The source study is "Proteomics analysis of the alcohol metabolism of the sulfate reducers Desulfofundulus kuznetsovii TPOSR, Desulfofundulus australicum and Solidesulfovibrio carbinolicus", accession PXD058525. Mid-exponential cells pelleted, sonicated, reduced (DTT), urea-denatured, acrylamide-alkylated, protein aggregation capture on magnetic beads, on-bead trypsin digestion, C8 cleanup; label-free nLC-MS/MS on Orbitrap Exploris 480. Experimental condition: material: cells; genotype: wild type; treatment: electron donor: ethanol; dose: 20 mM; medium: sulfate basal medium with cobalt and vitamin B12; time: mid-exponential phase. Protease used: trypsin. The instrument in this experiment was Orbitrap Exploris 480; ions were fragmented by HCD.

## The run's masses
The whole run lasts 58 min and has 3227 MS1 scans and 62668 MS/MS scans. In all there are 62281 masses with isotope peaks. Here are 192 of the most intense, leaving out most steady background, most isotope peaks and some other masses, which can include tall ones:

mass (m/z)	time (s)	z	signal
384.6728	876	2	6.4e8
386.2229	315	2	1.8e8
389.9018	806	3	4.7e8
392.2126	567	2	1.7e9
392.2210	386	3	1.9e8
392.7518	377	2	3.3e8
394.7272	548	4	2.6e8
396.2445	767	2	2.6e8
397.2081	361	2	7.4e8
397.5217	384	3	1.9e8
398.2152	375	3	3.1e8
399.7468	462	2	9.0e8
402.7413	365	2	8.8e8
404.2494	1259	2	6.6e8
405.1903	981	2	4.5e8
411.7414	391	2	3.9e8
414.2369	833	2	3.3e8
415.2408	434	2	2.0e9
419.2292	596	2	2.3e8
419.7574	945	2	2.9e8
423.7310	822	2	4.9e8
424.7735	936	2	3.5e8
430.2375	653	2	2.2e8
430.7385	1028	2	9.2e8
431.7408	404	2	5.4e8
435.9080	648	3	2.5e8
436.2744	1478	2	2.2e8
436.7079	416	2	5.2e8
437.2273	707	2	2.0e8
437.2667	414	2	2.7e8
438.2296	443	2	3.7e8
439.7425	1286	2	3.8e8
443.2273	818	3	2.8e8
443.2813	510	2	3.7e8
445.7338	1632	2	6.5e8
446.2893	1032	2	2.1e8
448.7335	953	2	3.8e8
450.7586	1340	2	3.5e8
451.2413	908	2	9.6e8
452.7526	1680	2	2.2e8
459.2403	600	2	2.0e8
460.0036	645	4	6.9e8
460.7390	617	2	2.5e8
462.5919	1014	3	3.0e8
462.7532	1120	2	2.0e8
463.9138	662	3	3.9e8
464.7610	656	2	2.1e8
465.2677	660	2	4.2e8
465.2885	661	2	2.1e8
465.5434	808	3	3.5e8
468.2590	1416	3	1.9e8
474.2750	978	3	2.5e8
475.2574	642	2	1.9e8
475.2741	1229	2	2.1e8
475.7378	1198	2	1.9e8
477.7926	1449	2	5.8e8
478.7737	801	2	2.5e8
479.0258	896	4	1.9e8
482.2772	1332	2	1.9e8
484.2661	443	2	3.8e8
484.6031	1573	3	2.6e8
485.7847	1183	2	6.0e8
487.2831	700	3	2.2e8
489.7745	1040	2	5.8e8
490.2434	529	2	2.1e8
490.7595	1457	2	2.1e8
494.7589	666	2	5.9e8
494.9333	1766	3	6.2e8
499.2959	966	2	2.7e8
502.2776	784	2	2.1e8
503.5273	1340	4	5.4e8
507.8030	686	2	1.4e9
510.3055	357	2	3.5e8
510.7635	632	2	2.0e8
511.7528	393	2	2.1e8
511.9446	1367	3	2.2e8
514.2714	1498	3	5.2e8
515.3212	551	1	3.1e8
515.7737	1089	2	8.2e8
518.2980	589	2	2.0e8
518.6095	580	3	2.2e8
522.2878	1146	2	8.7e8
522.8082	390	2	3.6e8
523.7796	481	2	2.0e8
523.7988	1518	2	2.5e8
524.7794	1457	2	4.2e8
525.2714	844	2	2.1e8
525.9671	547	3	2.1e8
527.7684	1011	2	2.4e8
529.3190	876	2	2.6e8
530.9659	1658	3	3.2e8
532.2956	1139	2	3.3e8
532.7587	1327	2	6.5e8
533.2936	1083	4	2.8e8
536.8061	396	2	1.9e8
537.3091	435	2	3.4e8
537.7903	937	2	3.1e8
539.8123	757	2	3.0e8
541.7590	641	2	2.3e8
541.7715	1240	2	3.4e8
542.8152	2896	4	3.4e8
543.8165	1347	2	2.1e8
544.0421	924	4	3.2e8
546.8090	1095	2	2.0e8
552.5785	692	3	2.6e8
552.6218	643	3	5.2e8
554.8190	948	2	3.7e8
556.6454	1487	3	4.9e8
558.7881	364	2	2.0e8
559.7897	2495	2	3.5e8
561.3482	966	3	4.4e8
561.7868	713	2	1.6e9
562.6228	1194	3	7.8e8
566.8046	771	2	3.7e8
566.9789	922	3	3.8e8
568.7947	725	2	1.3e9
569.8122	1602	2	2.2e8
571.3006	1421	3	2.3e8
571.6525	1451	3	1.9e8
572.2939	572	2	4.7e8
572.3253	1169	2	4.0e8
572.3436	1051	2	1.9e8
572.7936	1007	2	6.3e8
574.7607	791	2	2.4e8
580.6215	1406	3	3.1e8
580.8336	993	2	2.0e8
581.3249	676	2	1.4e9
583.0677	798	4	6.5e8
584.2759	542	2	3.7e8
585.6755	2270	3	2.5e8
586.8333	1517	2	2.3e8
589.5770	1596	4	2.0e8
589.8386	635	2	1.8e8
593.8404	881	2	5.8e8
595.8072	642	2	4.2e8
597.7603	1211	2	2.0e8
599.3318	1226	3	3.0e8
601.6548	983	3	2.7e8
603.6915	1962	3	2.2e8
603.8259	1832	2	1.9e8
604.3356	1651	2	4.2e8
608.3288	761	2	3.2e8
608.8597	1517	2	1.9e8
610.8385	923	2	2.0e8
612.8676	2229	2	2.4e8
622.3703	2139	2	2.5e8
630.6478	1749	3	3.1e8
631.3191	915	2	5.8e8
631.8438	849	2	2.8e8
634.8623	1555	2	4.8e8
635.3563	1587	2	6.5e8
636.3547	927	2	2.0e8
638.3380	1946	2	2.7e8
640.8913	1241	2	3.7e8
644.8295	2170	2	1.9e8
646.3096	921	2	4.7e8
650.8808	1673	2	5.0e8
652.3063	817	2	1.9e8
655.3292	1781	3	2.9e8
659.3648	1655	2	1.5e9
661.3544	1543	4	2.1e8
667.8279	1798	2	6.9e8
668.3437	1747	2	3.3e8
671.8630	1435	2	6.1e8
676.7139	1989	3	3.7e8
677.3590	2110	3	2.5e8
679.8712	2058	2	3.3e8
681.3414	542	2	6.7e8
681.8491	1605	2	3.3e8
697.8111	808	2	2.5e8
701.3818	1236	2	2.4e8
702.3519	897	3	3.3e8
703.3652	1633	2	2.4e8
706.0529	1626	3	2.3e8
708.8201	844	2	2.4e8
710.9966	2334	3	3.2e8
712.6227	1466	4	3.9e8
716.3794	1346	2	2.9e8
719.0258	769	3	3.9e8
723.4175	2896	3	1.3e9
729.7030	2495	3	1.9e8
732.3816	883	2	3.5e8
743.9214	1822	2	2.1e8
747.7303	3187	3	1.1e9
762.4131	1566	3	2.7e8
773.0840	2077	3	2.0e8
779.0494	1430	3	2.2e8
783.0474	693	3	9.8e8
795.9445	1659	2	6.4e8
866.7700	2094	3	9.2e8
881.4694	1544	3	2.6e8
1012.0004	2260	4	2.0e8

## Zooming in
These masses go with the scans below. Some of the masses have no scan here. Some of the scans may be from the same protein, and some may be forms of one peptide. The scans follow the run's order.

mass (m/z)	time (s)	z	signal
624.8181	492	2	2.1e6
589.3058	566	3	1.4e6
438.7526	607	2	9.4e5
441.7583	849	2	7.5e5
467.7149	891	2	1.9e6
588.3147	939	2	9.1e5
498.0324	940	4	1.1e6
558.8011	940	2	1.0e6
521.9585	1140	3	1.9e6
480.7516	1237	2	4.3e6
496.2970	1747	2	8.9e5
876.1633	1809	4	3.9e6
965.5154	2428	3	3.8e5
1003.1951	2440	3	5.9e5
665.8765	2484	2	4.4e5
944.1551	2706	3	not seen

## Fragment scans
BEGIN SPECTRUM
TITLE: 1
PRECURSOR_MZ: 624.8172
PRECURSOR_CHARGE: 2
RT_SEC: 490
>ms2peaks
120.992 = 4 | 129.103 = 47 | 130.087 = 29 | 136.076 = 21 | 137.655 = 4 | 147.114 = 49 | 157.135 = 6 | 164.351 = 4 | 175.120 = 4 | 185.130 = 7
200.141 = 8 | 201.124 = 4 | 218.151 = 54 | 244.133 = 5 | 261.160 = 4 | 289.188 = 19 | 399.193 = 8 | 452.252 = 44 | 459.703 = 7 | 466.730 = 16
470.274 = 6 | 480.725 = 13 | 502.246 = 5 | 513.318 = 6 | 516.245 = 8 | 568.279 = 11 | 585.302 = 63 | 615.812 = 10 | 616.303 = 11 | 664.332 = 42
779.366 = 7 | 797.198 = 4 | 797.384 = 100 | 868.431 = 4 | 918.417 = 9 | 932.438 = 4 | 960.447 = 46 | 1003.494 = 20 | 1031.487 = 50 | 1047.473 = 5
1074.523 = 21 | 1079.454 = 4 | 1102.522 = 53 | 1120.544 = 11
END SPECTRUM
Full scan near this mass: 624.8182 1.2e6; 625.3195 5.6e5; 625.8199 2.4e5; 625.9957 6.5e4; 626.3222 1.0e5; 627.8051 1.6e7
Rank 1: LAERDPDYAAK 0.99
Protein: tRNA dimethylallyltransferase (miaA, A0A4P6HQT7, Solidesulfovibrio carbinolicus)
Identified fragments: 129.103 -> y1-H2O; 130.087 -> y1-NH3; 136.076 -> imm(Y); 147.114 -> y1; 157.135 -> a2; 185.130 -> b2; 200.141 -> y2-H2O; 201.124 -> y2-NH3; 218.151 -> y2; 289.188 -> y3; 399.193 -> b7^2; 452.252 -> y4; 470.274 -> b4; 480.725 -> b8^2; 516.245 -> b9^2; 568.279 -> y10^2; 585.302 -> b5; 615.812 -> parent-H2O^2; 616.303 -> parent-NH3^2; 664.332 -> y6; 779.366 -> y7; 797.384 -> b7; 960.447 -> b8; 1003.494 -> a9; 1031.487 -> b9; 1047.473 -> y9-NH3; 1074.523 -> a10; 1102.522 -> b10

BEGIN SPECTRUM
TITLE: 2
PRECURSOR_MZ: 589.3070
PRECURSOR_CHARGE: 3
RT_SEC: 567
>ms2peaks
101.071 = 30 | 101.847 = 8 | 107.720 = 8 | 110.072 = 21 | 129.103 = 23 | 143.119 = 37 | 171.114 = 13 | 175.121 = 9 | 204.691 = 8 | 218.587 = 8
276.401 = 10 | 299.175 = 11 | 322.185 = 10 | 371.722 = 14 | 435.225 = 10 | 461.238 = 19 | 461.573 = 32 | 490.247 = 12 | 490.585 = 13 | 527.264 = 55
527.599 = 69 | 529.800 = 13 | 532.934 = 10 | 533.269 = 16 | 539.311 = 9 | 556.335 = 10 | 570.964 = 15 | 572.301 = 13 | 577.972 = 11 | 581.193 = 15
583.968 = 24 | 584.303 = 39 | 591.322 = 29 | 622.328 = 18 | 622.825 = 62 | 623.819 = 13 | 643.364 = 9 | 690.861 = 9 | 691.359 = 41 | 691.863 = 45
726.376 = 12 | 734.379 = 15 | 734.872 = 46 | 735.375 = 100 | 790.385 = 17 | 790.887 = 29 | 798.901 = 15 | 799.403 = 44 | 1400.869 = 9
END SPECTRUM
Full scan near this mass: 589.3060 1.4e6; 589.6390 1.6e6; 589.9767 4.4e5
Rank 1: GLQSHGESVEVSPAGRR 0.99
Protein: Selenocysteine-specific elongation factor (selB, A0A4P6HKE7, Solidesulfovibrio carbinolicus)
Identified fragments: 101.071 -> imm(Q); 110.072 -> imm(H); 143.119 -> a2; 171.114 -> b2; 175.121 -> y1; 299.175 -> b3; 322.185 -> y6^2; 371.722 -> y7^2; 539.311 -> y5-NH3; 556.335 -> y5; 622.328 -> y12^2; 643.364 -> y6; 690.861 -> y13^2; 734.379 -> y14^2

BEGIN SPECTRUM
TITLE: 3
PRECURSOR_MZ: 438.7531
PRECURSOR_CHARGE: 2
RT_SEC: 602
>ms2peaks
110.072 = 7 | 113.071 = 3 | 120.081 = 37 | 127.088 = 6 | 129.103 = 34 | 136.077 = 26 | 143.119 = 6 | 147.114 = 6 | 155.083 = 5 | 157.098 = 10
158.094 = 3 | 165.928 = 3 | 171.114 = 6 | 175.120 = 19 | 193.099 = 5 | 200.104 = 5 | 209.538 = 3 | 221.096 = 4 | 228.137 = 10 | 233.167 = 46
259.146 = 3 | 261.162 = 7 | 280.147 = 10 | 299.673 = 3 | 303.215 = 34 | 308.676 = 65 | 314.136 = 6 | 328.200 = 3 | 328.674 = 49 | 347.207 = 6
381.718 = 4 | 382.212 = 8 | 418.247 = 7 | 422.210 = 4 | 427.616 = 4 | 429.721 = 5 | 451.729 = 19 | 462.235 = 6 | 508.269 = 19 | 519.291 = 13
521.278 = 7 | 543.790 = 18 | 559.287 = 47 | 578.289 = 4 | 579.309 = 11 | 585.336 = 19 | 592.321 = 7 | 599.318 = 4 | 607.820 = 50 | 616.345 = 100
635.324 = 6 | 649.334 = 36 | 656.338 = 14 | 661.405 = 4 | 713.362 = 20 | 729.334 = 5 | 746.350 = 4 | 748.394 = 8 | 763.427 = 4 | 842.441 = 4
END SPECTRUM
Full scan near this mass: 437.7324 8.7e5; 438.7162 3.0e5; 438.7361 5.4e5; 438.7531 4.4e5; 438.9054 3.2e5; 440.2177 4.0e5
Rank 1: LFPTDKR 0.95
Protein: Selenocysteine-specific elongation factor (selB, A0A4P6HKE7, Solidesulfovibrio carbinolicus)
Identified fragments: 120.081 -> imm(F); 158.094 -> y1-NH3; 175.120 -> y1; 233.167 -> a2; 261.162 -> b2; 299.673 -> y5-H2O^2; 303.215 -> y2; 308.676 -> y5^2; 314.136 -> int(PTD); 382.212 -> y6^2; 418.247 -> y3; 519.291 -> y4; 599.318 -> y5-NH3; 616.345 -> y5

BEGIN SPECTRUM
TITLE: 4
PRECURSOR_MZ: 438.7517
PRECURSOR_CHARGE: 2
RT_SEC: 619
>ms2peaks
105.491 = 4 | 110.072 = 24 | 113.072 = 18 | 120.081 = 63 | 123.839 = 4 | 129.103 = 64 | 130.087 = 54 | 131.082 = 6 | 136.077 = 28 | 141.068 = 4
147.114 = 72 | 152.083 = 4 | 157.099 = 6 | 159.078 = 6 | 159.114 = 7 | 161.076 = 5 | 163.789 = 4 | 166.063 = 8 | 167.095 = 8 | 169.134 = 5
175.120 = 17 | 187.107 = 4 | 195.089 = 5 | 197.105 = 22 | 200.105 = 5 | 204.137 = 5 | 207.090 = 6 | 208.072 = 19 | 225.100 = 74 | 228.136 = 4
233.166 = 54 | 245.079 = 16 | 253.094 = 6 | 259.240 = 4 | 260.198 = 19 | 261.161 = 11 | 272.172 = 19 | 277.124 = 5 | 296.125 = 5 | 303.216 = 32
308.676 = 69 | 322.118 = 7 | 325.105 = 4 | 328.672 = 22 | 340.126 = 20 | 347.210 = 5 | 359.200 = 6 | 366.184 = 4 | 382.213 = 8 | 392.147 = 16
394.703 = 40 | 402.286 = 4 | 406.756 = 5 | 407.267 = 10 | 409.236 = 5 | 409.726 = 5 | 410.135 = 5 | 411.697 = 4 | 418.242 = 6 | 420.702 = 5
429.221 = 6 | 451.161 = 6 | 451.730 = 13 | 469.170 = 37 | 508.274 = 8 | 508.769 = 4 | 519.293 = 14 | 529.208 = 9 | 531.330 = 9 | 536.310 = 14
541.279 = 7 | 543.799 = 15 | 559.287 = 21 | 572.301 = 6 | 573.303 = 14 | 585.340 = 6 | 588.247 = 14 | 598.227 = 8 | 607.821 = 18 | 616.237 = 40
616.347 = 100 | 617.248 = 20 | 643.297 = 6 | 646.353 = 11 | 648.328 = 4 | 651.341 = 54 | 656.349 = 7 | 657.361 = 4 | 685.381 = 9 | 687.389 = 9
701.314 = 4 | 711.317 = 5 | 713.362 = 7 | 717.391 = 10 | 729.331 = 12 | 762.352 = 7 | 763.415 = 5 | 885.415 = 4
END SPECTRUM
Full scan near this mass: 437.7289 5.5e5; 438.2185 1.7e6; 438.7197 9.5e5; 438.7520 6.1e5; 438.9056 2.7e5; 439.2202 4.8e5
The same precursor as scan 3 and at about the same time. Recurring here: that scan's b2, y1, y2, y3, y4, y5, y5^2 and y6^2.
Rank 1: LFPTDKR 0.90
Protein: Selenocysteine-specific elongation factor (selB, A0A4P6HKE7, Solidesulfovibrio carbinolicus)
Identified fragments: 120.081 -> imm(F); 175.120 -> y1; 233.166 -> a2; 261.161 -> b2; 303.216 -> y2; 308.676 -> y5^2; 382.213 -> y6^2; 418.242 -> y3; 519.293 -> y4; 616.347 -> y5; 763.415 -> y6

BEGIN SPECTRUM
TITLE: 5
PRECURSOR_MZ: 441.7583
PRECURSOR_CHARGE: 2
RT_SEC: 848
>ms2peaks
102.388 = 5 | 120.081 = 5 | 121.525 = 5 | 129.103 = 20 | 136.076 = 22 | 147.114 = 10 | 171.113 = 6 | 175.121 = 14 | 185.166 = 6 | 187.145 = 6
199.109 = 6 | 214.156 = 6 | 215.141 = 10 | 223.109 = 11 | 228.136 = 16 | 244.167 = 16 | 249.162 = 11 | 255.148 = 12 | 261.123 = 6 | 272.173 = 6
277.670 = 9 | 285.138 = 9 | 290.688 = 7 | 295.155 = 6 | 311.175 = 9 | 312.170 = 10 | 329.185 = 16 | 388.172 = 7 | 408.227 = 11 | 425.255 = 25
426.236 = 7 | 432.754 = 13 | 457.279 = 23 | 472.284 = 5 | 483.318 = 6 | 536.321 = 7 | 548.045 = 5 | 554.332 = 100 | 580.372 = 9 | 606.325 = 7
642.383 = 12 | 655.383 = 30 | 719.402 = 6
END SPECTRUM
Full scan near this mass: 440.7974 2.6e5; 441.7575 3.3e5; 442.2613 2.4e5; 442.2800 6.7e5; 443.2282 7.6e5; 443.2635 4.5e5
Rank 1: GGLTPPNVK 0.98
Protein: Selenocysteine-specific elongation factor (selB, A0A4P6HKE7, Solidesulfovibrio carbinolicus)
Identified fragments: 129.103 -> y1-H2O; 147.114 -> y1; 171.113 -> int(GL); 187.145 -> int(LT-CO); 199.109 -> int(TP); 215.141 -> int(LT); 228.136 -> b3; 277.670 -> y5^2; 311.175 -> b4-H2O; 329.185 -> b4; 408.227 -> b5-H2O; 426.236 -> b5; 432.754 -> parent-H2O^2; 457.279 -> y4; 554.332 -> y5; 655.383 -> y6

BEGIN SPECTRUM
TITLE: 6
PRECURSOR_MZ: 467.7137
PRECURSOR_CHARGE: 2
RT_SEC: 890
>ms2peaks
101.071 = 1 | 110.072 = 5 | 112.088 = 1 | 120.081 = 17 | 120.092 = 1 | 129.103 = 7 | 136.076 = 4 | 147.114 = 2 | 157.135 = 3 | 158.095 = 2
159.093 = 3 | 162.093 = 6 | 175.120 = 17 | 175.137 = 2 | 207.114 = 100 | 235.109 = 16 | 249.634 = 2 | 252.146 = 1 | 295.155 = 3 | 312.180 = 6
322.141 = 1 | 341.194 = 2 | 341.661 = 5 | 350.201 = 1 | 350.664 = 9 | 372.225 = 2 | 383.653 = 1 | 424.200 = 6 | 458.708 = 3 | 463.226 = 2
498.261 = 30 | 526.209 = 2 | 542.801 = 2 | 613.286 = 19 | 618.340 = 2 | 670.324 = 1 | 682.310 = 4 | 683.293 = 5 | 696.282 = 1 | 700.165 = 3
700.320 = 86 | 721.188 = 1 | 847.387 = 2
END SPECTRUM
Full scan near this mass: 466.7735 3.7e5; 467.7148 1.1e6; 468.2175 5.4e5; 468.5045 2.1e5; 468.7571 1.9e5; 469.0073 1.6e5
Rank 1: SFSDWHR 0.99
Protein: tRNA dimethylallyltransferase (miaA, A0A4P6HQT7, Solidesulfovibrio carbinolicus)
Identified fragments: 110.072 -> imm(H); 112.088 -> imm(R-NH3); 120.081 -> imm(F); 158.095 -> y1-NH3; 159.093 -> imm(W); 175.120 -> y1; 207.114 -> a2; 235.109 -> b2; 295.155 -> y2-NH3; 312.180 -> y2; 322.141 -> b3; 341.661 -> y5-H2O^2; 350.664 -> y5^2; 424.200 -> y6^2; 458.708 -> parent-H2O^2; 498.261 -> y3; 526.209 -> int(SDWH); 613.286 -> y4; 682.310 -> y5-H2O; 683.293 -> y5-NH3; 700.320 -> y5; 847.387 -> y6

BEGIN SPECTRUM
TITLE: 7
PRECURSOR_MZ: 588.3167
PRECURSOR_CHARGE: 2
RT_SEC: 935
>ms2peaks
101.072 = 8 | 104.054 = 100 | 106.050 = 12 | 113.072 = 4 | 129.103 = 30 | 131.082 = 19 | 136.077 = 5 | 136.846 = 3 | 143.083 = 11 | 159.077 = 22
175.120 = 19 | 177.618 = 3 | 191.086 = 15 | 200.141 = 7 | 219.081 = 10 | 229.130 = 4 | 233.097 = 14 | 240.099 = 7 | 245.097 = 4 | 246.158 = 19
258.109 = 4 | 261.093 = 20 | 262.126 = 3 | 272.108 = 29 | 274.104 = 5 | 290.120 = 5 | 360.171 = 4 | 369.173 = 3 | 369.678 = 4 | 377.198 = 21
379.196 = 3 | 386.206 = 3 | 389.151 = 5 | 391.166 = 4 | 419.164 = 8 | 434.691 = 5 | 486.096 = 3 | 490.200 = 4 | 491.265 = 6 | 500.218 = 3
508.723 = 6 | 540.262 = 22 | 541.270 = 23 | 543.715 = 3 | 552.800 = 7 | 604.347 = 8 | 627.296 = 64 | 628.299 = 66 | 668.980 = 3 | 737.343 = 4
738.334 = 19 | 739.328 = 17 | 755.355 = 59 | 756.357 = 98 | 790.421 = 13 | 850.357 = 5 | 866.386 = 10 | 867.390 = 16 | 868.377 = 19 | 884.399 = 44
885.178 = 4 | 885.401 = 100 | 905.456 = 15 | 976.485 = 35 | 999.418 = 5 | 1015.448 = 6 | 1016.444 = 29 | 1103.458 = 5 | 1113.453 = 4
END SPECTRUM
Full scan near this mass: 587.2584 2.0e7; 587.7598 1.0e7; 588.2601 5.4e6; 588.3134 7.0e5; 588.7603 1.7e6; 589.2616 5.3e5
Rank 1: AKADWLTNTR 0.90
Protein: tRNA dimethylallyltransferase (miaA, A0A4P6HQT7, Solidesulfovibrio carbinolicus)
Identified fragments: 175.120 -> y1; 200.141 -> b2; 386.206 -> b4; 491.265 -> y4; 552.800 -> y9^2; 604.347 -> y5; 790.421 -> y6; 905.456 -> y7; 976.485 -> y8
Further peaks fit a co-eluting peptide: ASMEQSYMAR/2 at m/z 587.26, with 159.077 -> b2; 246.158 -> y2; 290.120 -> b3; 377.198 -> y3; 419.164 -> b4; 540.262 -> y4; 627.296 -> y5; 755.355 -> y6; 884.399 -> y7; 1015.448 -> y8

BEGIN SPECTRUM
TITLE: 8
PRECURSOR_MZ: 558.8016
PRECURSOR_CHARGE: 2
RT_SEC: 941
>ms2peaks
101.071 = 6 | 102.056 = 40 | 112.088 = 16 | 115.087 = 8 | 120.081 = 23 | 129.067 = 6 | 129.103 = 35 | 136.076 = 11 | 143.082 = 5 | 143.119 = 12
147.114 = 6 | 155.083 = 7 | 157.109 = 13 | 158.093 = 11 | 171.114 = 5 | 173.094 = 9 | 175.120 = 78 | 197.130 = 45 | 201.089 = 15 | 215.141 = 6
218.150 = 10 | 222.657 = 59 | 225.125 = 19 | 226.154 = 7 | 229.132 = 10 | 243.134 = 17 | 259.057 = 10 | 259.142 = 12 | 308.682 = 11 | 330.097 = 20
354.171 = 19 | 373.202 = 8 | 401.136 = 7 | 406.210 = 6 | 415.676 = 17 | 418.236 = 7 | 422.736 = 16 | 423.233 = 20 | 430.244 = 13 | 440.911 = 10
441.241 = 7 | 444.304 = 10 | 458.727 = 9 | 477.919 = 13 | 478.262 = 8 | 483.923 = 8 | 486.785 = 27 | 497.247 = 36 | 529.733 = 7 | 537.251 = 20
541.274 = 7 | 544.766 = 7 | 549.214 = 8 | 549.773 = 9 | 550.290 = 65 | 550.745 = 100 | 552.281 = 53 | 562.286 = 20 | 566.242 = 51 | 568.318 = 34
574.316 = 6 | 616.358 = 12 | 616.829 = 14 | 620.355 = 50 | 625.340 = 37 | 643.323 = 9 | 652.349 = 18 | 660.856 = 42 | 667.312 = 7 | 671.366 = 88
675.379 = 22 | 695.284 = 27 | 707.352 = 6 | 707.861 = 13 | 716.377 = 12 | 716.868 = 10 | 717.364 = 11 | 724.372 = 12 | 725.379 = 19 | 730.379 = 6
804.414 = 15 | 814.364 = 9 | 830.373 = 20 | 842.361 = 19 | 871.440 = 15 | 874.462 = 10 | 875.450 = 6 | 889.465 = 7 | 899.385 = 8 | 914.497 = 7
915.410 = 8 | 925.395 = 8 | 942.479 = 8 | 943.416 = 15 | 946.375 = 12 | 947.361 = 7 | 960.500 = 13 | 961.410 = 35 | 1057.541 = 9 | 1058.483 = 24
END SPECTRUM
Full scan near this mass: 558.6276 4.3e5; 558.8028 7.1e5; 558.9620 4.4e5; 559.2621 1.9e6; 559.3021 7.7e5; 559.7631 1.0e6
Rank 1: RAGPDGLGFAR 0.85 or another sequence or form 0.15
Protein: Selenocysteine-specific elongation factor (selB, A0A4P6HKE7, Solidesulfovibrio carbinolicus)
Identified fragments: 112.088 -> imm(R-NH3); 120.081 -> imm(F); 157.109 -> y1-H2O; 158.093 -> y1-NH3; 175.120 -> y1; 229.132 -> y2-NH3; 354.171 -> b8-NH3^2; 497.247 -> b5; 537.251 -> b6-NH3; 550.290 -> parent-NH3^2; 620.355 -> y6; 707.352 -> b8-NH3; 717.364 -> y7-H2O; 724.372 -> b8; 871.440 -> b9; 889.465 -> y9; 942.479 -> b10; 960.500 -> y10

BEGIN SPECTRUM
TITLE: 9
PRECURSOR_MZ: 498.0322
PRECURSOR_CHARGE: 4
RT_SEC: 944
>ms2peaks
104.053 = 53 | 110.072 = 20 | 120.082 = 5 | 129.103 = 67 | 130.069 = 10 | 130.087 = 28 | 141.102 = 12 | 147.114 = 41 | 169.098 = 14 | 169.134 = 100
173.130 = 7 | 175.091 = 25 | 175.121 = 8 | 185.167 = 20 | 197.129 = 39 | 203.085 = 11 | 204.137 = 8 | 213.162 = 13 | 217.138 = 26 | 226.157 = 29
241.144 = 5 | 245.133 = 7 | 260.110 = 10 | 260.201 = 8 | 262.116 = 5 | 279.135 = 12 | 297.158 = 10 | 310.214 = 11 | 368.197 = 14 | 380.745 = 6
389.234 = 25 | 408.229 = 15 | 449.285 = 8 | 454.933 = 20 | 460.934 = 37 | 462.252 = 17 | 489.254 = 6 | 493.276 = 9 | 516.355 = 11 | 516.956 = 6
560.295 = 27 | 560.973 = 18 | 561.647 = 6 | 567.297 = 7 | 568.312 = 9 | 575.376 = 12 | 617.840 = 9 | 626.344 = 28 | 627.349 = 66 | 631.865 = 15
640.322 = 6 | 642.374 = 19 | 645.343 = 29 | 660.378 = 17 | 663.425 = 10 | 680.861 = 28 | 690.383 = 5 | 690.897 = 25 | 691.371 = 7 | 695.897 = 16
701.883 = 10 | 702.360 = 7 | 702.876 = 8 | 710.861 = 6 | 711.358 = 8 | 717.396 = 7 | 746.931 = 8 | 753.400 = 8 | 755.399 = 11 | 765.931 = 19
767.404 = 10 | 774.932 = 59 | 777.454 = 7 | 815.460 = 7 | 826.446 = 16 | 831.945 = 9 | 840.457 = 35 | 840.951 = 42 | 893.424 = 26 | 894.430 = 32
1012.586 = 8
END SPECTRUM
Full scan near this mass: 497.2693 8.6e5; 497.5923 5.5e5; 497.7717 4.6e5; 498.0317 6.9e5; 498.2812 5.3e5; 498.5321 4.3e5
Rank 1: PVIMGTAGHIDHGKTTLIK 0.99
Protein: Selenocysteine-specific elongation factor (selB, A0A4P6HKE7, Solidesulfovibrio carbinolicus)
Identified fragments: 104.053 -> imm(M); 110.072 -> imm(H); 129.103 -> y1-H2O; 130.087 -> y1-NH3; 147.114 -> y1; 169.134 -> a2; 197.129 -> b2; 260.201 -> y2; 310.214 -> b3; 380.745 -> y7^2; 449.285 -> y8^2; 516.956 -> y15^3; 575.376 -> y5; 631.865 -> y11^2; 660.378 -> y12^2; 695.897 -> y13^2; 765.931 -> y15-H2O^2; 774.932 -> y15^2; 831.945 -> y16-NH3^2; 840.457 -> y16^2; 840.951 -> y16^2 iso1; 1012.586 -> y9

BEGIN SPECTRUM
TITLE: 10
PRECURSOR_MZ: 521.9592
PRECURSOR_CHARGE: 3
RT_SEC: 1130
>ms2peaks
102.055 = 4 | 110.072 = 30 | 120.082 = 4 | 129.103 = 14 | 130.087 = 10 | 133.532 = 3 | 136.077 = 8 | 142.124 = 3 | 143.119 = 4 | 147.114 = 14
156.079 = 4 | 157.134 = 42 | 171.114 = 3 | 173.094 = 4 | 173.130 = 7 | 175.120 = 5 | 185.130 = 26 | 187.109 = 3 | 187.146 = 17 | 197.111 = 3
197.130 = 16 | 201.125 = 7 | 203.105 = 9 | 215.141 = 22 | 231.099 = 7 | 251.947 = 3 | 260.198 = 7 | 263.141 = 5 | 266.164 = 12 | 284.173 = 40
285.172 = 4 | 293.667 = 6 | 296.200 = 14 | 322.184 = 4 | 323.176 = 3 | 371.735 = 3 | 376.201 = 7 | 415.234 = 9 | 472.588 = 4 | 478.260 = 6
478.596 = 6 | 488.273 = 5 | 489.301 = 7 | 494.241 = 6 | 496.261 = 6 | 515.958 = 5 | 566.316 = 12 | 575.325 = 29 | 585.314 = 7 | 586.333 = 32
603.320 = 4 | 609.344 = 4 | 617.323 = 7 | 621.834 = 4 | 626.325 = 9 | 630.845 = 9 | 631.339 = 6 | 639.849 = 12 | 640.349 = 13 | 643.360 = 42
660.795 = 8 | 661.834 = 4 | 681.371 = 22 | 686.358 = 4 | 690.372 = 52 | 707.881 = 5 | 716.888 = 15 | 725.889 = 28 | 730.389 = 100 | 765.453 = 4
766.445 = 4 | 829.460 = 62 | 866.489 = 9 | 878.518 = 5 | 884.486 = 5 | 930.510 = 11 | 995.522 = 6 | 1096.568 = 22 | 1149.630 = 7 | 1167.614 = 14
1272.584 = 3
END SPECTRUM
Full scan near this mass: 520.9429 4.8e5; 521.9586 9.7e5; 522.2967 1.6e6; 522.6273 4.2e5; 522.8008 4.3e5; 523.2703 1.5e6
Rank 1: LATEGDVIRLPDHK 0.99
Protein: Selenocysteine-specific elongation factor (selB, A0A4P6HKE7, Solidesulfovibrio carbinolicus)
Identified fragments: 102.055 -> imm(E); 110.072 -> imm(H); 129.103 -> y1-H2O; 130.087 -> y1-NH3; 147.114 -> y1; 157.134 -> a2; 185.130 -> b2; 266.164 -> y2-H2O; 284.173 -> y2; 478.260 -> b9^2; 489.301 -> y8^2; 496.261 -> y4; 515.958 -> parent-H2O^3; 566.316 -> y10-H2O^2; 575.325 -> y10^2; 609.344 -> y5; 630.845 -> y11-H2O^2; 631.339 -> y11-NH3^2; 639.849 -> y11^2; 640.349 -> y11^2 iso1; 681.371 -> y12-H2O^2; 690.372 -> y12^2; 716.888 -> y13-H2O^2; 725.889 -> y13^2; 765.453 -> y6; 878.518 -> y7; 1149.630 -> y10
Further peaks fit a co-eluting peptide: LTVSGPLGGSR/2 at m/z 522.30, with 175.120 -> y1; 215.141 -> b2; 586.333 -> y6; 643.360 -> y7; 730.389 -> y8; 829.460 -> y9; 930.510 -> y10

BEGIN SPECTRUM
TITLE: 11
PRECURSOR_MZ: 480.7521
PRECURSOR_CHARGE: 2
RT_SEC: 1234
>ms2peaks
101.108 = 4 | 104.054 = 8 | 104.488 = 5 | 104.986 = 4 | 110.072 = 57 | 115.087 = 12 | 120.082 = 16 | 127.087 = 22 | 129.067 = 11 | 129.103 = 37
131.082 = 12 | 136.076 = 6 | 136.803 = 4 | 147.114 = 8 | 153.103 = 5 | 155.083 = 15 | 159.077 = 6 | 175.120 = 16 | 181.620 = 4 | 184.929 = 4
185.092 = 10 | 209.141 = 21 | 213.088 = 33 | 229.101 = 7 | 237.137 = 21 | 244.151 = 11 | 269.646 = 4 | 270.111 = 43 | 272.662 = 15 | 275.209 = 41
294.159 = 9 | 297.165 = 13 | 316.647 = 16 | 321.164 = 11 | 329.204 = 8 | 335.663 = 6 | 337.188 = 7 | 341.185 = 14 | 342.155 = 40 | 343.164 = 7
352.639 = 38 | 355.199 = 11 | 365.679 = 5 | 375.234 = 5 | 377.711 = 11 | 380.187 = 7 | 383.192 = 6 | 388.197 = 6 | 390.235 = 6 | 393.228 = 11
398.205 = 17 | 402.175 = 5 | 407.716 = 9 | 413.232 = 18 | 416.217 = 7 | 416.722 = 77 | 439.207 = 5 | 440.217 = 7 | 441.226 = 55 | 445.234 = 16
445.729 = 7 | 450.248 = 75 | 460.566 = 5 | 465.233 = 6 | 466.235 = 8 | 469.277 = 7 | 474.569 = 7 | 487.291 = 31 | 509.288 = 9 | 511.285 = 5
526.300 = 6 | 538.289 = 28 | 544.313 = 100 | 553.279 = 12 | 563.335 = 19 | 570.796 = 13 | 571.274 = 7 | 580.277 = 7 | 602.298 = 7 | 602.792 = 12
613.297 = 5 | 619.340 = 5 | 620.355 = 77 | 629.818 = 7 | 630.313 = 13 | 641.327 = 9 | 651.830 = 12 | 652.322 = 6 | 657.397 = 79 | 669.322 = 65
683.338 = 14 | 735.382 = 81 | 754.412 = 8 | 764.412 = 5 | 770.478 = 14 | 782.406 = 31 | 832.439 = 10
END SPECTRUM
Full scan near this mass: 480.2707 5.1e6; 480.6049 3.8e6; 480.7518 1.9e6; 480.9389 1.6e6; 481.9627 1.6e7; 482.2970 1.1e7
Rank 1: AGPDGLGFAR 0.99
Protein: Selenocysteine-specific elongation factor (selB, A0A4P6HKE7, Solidesulfovibrio carbinolicus)
Identified fragments: 120.082 -> imm(F); 129.067 -> b2; 175.120 -> y1; 270.111 -> int(GPD); 343.164 -> int(DGLG); 393.228 -> y3; 407.716 -> y8-H2O^2; 416.722 -> y8^2; 440.217 -> int(PDGLG); 445.234 -> y9^2; 450.248 -> y4; 563.335 -> y5; 620.355 -> y6; 735.382 -> y7; 832.439 -> y8
Further peaks fit a co-eluting peptide: FGHVPMILGPDKK/3 at m/z 480.27, with 147.114 -> y1; 275.209 -> y2; 390.235 -> y3; 441.226 -> b4; 487.291 -> y4; 544.313 -> y5; 657.397 -> y6; 669.322 -> b6; 770.478 -> y7; 782.406 -> b7

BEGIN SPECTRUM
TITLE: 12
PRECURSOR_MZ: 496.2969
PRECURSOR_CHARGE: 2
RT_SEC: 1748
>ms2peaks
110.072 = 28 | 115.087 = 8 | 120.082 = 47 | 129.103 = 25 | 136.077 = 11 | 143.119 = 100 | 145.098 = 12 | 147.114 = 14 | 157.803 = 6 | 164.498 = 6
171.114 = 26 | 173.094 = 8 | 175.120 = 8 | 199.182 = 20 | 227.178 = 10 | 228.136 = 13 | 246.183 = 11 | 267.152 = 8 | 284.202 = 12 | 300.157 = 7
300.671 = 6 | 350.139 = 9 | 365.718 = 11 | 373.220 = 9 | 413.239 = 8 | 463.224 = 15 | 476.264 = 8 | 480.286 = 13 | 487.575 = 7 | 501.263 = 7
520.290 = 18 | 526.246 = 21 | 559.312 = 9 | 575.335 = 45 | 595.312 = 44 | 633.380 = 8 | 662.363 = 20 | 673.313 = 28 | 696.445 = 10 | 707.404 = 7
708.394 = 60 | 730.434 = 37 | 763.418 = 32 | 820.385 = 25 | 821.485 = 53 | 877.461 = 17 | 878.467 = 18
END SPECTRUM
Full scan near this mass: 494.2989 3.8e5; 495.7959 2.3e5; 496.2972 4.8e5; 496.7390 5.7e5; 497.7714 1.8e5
Rank 1: GILLDAYVK 0.99
Protein: Selenocysteine-specific elongation factor (selB, A0A4P6HKE7, Solidesulfovibrio carbinolicus)
Identified fragments: 129.103 -> y1-H2O; 136.077 -> imm(Y); 143.119 -> a2; 147.114 -> y1; 171.114 -> b2; 246.183 -> y2; 284.202 -> b3; 300.157 -> int(LDA); 350.139 -> int(DAY); 463.224 -> int(LDAY); 480.286 -> y4; 595.312 -> y5; 708.394 -> y6; 821.485 -> y7

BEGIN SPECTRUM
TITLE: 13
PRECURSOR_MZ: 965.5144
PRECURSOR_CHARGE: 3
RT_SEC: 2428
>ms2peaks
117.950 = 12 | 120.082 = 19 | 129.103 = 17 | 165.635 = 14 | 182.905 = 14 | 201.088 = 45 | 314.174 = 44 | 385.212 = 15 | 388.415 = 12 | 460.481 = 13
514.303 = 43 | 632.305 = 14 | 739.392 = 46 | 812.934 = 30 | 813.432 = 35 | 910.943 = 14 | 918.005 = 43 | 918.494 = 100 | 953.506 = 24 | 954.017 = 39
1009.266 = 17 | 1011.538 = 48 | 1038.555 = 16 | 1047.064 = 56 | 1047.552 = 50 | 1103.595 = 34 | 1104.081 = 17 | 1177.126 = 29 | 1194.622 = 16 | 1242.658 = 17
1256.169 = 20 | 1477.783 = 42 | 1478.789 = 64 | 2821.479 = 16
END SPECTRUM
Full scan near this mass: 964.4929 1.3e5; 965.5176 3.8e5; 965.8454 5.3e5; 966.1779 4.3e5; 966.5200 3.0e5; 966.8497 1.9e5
Rank 1: AELAGTFLADAPIFPVSSHTGQGLPELR 0.90
Protein: Selenocysteine-specific elongation factor (selB, A0A4P6HKE7, Solidesulfovibrio carbinolicus)
Identified fragments: 120.082 -> imm(F); 201.088 -> b2; 314.174 -> b3; 385.212 -> b4; 514.303 -> y4; 739.392 -> y14^2; 812.934 -> y15^2; 813.432 -> y15^2 iso1; 918.005 -> y17^2; 953.506 -> y18^2; 1194.622 -> y11; 1477.783 -> y14; 1478.789 -> y14 iso1

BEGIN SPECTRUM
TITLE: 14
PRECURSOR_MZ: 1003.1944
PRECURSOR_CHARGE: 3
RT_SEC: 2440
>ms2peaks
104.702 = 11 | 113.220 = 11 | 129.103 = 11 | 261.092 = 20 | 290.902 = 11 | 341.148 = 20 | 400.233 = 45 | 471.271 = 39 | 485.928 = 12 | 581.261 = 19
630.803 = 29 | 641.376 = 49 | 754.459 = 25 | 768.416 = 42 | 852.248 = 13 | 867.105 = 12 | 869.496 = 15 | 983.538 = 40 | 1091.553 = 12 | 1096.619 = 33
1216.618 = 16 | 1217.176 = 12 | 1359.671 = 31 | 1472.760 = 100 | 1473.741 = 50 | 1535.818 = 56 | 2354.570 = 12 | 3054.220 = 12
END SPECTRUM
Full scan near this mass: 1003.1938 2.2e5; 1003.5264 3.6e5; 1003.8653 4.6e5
Rank 1: METTLDEQGRVVIPQDVLNDLGLAPGAR 0.90
Protein: AbrB family transcriptional regulator (C3Y92_00350, A0A4P6HF99, Solidesulfovibrio carbinolicus)
Identified fragments: 261.092 -> b2; 341.148 -> int(PQD); 400.233 -> y4; 471.271 -> y5; 581.261 -> b10^2; 630.803 -> b11^2; 641.376 -> y7; 754.459 -> y8; 768.416 -> y15^2; 869.496 -> y9; 983.538 -> y10; 1096.619 -> y11; 1359.671 -> b12; 1472.760 -> b13; 1535.818 -> y15

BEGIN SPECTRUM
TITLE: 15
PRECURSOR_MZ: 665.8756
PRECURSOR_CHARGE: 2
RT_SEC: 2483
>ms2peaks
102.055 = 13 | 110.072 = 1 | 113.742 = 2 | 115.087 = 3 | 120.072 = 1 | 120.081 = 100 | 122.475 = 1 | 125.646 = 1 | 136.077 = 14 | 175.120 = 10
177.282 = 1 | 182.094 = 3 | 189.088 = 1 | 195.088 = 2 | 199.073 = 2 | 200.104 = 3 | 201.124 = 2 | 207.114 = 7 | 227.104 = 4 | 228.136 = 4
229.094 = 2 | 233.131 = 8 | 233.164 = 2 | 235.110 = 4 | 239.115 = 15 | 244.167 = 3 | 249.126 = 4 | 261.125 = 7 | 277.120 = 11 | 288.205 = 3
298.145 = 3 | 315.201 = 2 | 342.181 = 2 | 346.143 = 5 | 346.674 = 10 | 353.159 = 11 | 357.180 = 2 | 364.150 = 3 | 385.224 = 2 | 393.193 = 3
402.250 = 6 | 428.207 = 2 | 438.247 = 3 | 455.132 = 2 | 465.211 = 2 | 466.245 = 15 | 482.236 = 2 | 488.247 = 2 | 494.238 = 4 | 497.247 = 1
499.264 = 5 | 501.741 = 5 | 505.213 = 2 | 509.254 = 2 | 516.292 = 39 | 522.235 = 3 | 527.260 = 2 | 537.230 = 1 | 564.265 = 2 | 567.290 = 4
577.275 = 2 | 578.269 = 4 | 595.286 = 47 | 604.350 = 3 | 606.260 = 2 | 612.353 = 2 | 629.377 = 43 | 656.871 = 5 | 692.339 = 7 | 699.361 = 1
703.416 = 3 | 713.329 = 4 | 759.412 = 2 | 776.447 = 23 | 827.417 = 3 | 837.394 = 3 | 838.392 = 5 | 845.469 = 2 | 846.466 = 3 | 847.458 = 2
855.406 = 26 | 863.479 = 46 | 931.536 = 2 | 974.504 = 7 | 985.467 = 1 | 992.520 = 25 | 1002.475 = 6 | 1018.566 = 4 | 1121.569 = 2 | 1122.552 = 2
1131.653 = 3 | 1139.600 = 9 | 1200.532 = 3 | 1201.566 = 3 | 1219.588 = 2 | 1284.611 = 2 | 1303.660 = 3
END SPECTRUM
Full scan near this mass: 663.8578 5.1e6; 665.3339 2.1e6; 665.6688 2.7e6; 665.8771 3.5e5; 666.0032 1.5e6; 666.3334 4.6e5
Rank 1: QALSDLVAAFAPK 0.95
Protein: Selenocysteine-specific elongation factor (selB, A0A4P6HKE7, Solidesulfovibrio carbinolicus)
Identified fragments: 120.081 -> imm(F); 182.094 -> b2-H2O; 200.104 -> b2; 244.167 -> y2; 315.201 -> y3; 497.247 -> b5-H2O; 516.292 -> y5-NH3; 604.350 -> y6; 656.871 -> parent-H2O^2; 703.416 -> y7; 931.536 -> y9; 1018.566 -> y10; 1131.653 -> y11
Further peaks fit a co-eluting peptide: THNLEPYFESFINNLR/3 at m/z 665.34, with 175.120 -> y1; 239.115 -> b2; 288.205 -> y2; 353.159 -> b3; 402.250 -> y3; 466.245 -> b4; 595.286 -> b5; 629.377 -> y5; 692.339 -> b6; 776.447 -> y6; 855.406 -> b7; 863.479 -> y7; 992.520 -> y8; 1002.475 -> b8

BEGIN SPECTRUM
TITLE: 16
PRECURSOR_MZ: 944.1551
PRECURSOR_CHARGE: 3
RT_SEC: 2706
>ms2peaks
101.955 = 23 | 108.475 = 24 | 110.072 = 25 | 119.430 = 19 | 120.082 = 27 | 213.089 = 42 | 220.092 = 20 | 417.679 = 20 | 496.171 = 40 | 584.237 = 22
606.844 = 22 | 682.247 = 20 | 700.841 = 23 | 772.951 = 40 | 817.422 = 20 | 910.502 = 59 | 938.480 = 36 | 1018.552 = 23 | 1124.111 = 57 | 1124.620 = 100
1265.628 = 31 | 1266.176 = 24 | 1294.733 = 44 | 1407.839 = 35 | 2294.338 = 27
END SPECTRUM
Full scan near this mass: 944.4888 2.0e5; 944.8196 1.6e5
Rank 1: QGDPDAPDYDVIHLGLTLPLEELGPR 0.60 or another sequence or form 0.40
Protein: tRNA dimethylallyltransferase (miaA, A0A4P6HQT7, Solidesulfovibrio carbinolicus), if the peptide is right
Identified fragments: 110.072 -> imm(H); 213.089 -> int(DP); 496.171 -> b5-NH3; 584.237 -> b6; 772.951 -> y14^2; 910.502 -> y8; 938.480 -> parent-NH3^3; 1124.111 -> y20^2; 1124.620 -> y10; 1294.733 -> y12; 1407.839 -> y13

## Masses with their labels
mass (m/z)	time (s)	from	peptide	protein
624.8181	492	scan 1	LAERDPDYAAK	miaA
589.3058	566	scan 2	GLQSHGESVEVSPAGRR	selB
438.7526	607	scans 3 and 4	LFPTDKR	selB
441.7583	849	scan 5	GGLTPPNVK	selB
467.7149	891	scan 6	SFSDWHR	miaA
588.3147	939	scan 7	AKADWLTNTR	miaA
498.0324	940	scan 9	PVIMGTAGHIDHGKTTLIK	selB
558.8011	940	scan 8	RAGPDGLGFAR	selB
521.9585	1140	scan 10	LATEGDVIRLPDHK	selB
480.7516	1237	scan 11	AGPDGLGFAR	selB
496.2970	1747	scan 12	GILLDAYVK	selB
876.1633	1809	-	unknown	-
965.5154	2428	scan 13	AELAGTFLADAPIFPVSSHTGQGLPELR	selB
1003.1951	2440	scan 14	METTLDEQGRVVIPQDVLNDLGLAPGAR	AbrB family transcriptional regulator (A0A4P6HF99)
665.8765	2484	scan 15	QALSDLVAAFAPK	selB
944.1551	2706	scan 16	QGDPDAPDYDVIHLGLTLPLEELGPR (uncertain)	miaA, if the peptide is right

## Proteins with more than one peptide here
- Scans 1, 6 and 7: 3 peptides of tRNA dimethylallyltransferase (miaA, A0A4P6HQT7, Solidesulfovibrio carbinolicus). These scans cover residues 144-154, 176-182 and 260-269 of its 308 residues. Scan 16 may belong here too.
- Scans 2, 3, 4, 5, 8, 9, 10, 11, 12, 13 and 15: 10 peptides of Selenocysteine-specific elongation factor (selB, A0A4P6HKE7, Solidesulfovibrio carbinolicus). These scans cover residues 2-20, 133-173, 213-219, 224-240, 389-399, 498-511 and 523-540 of its 639 residues.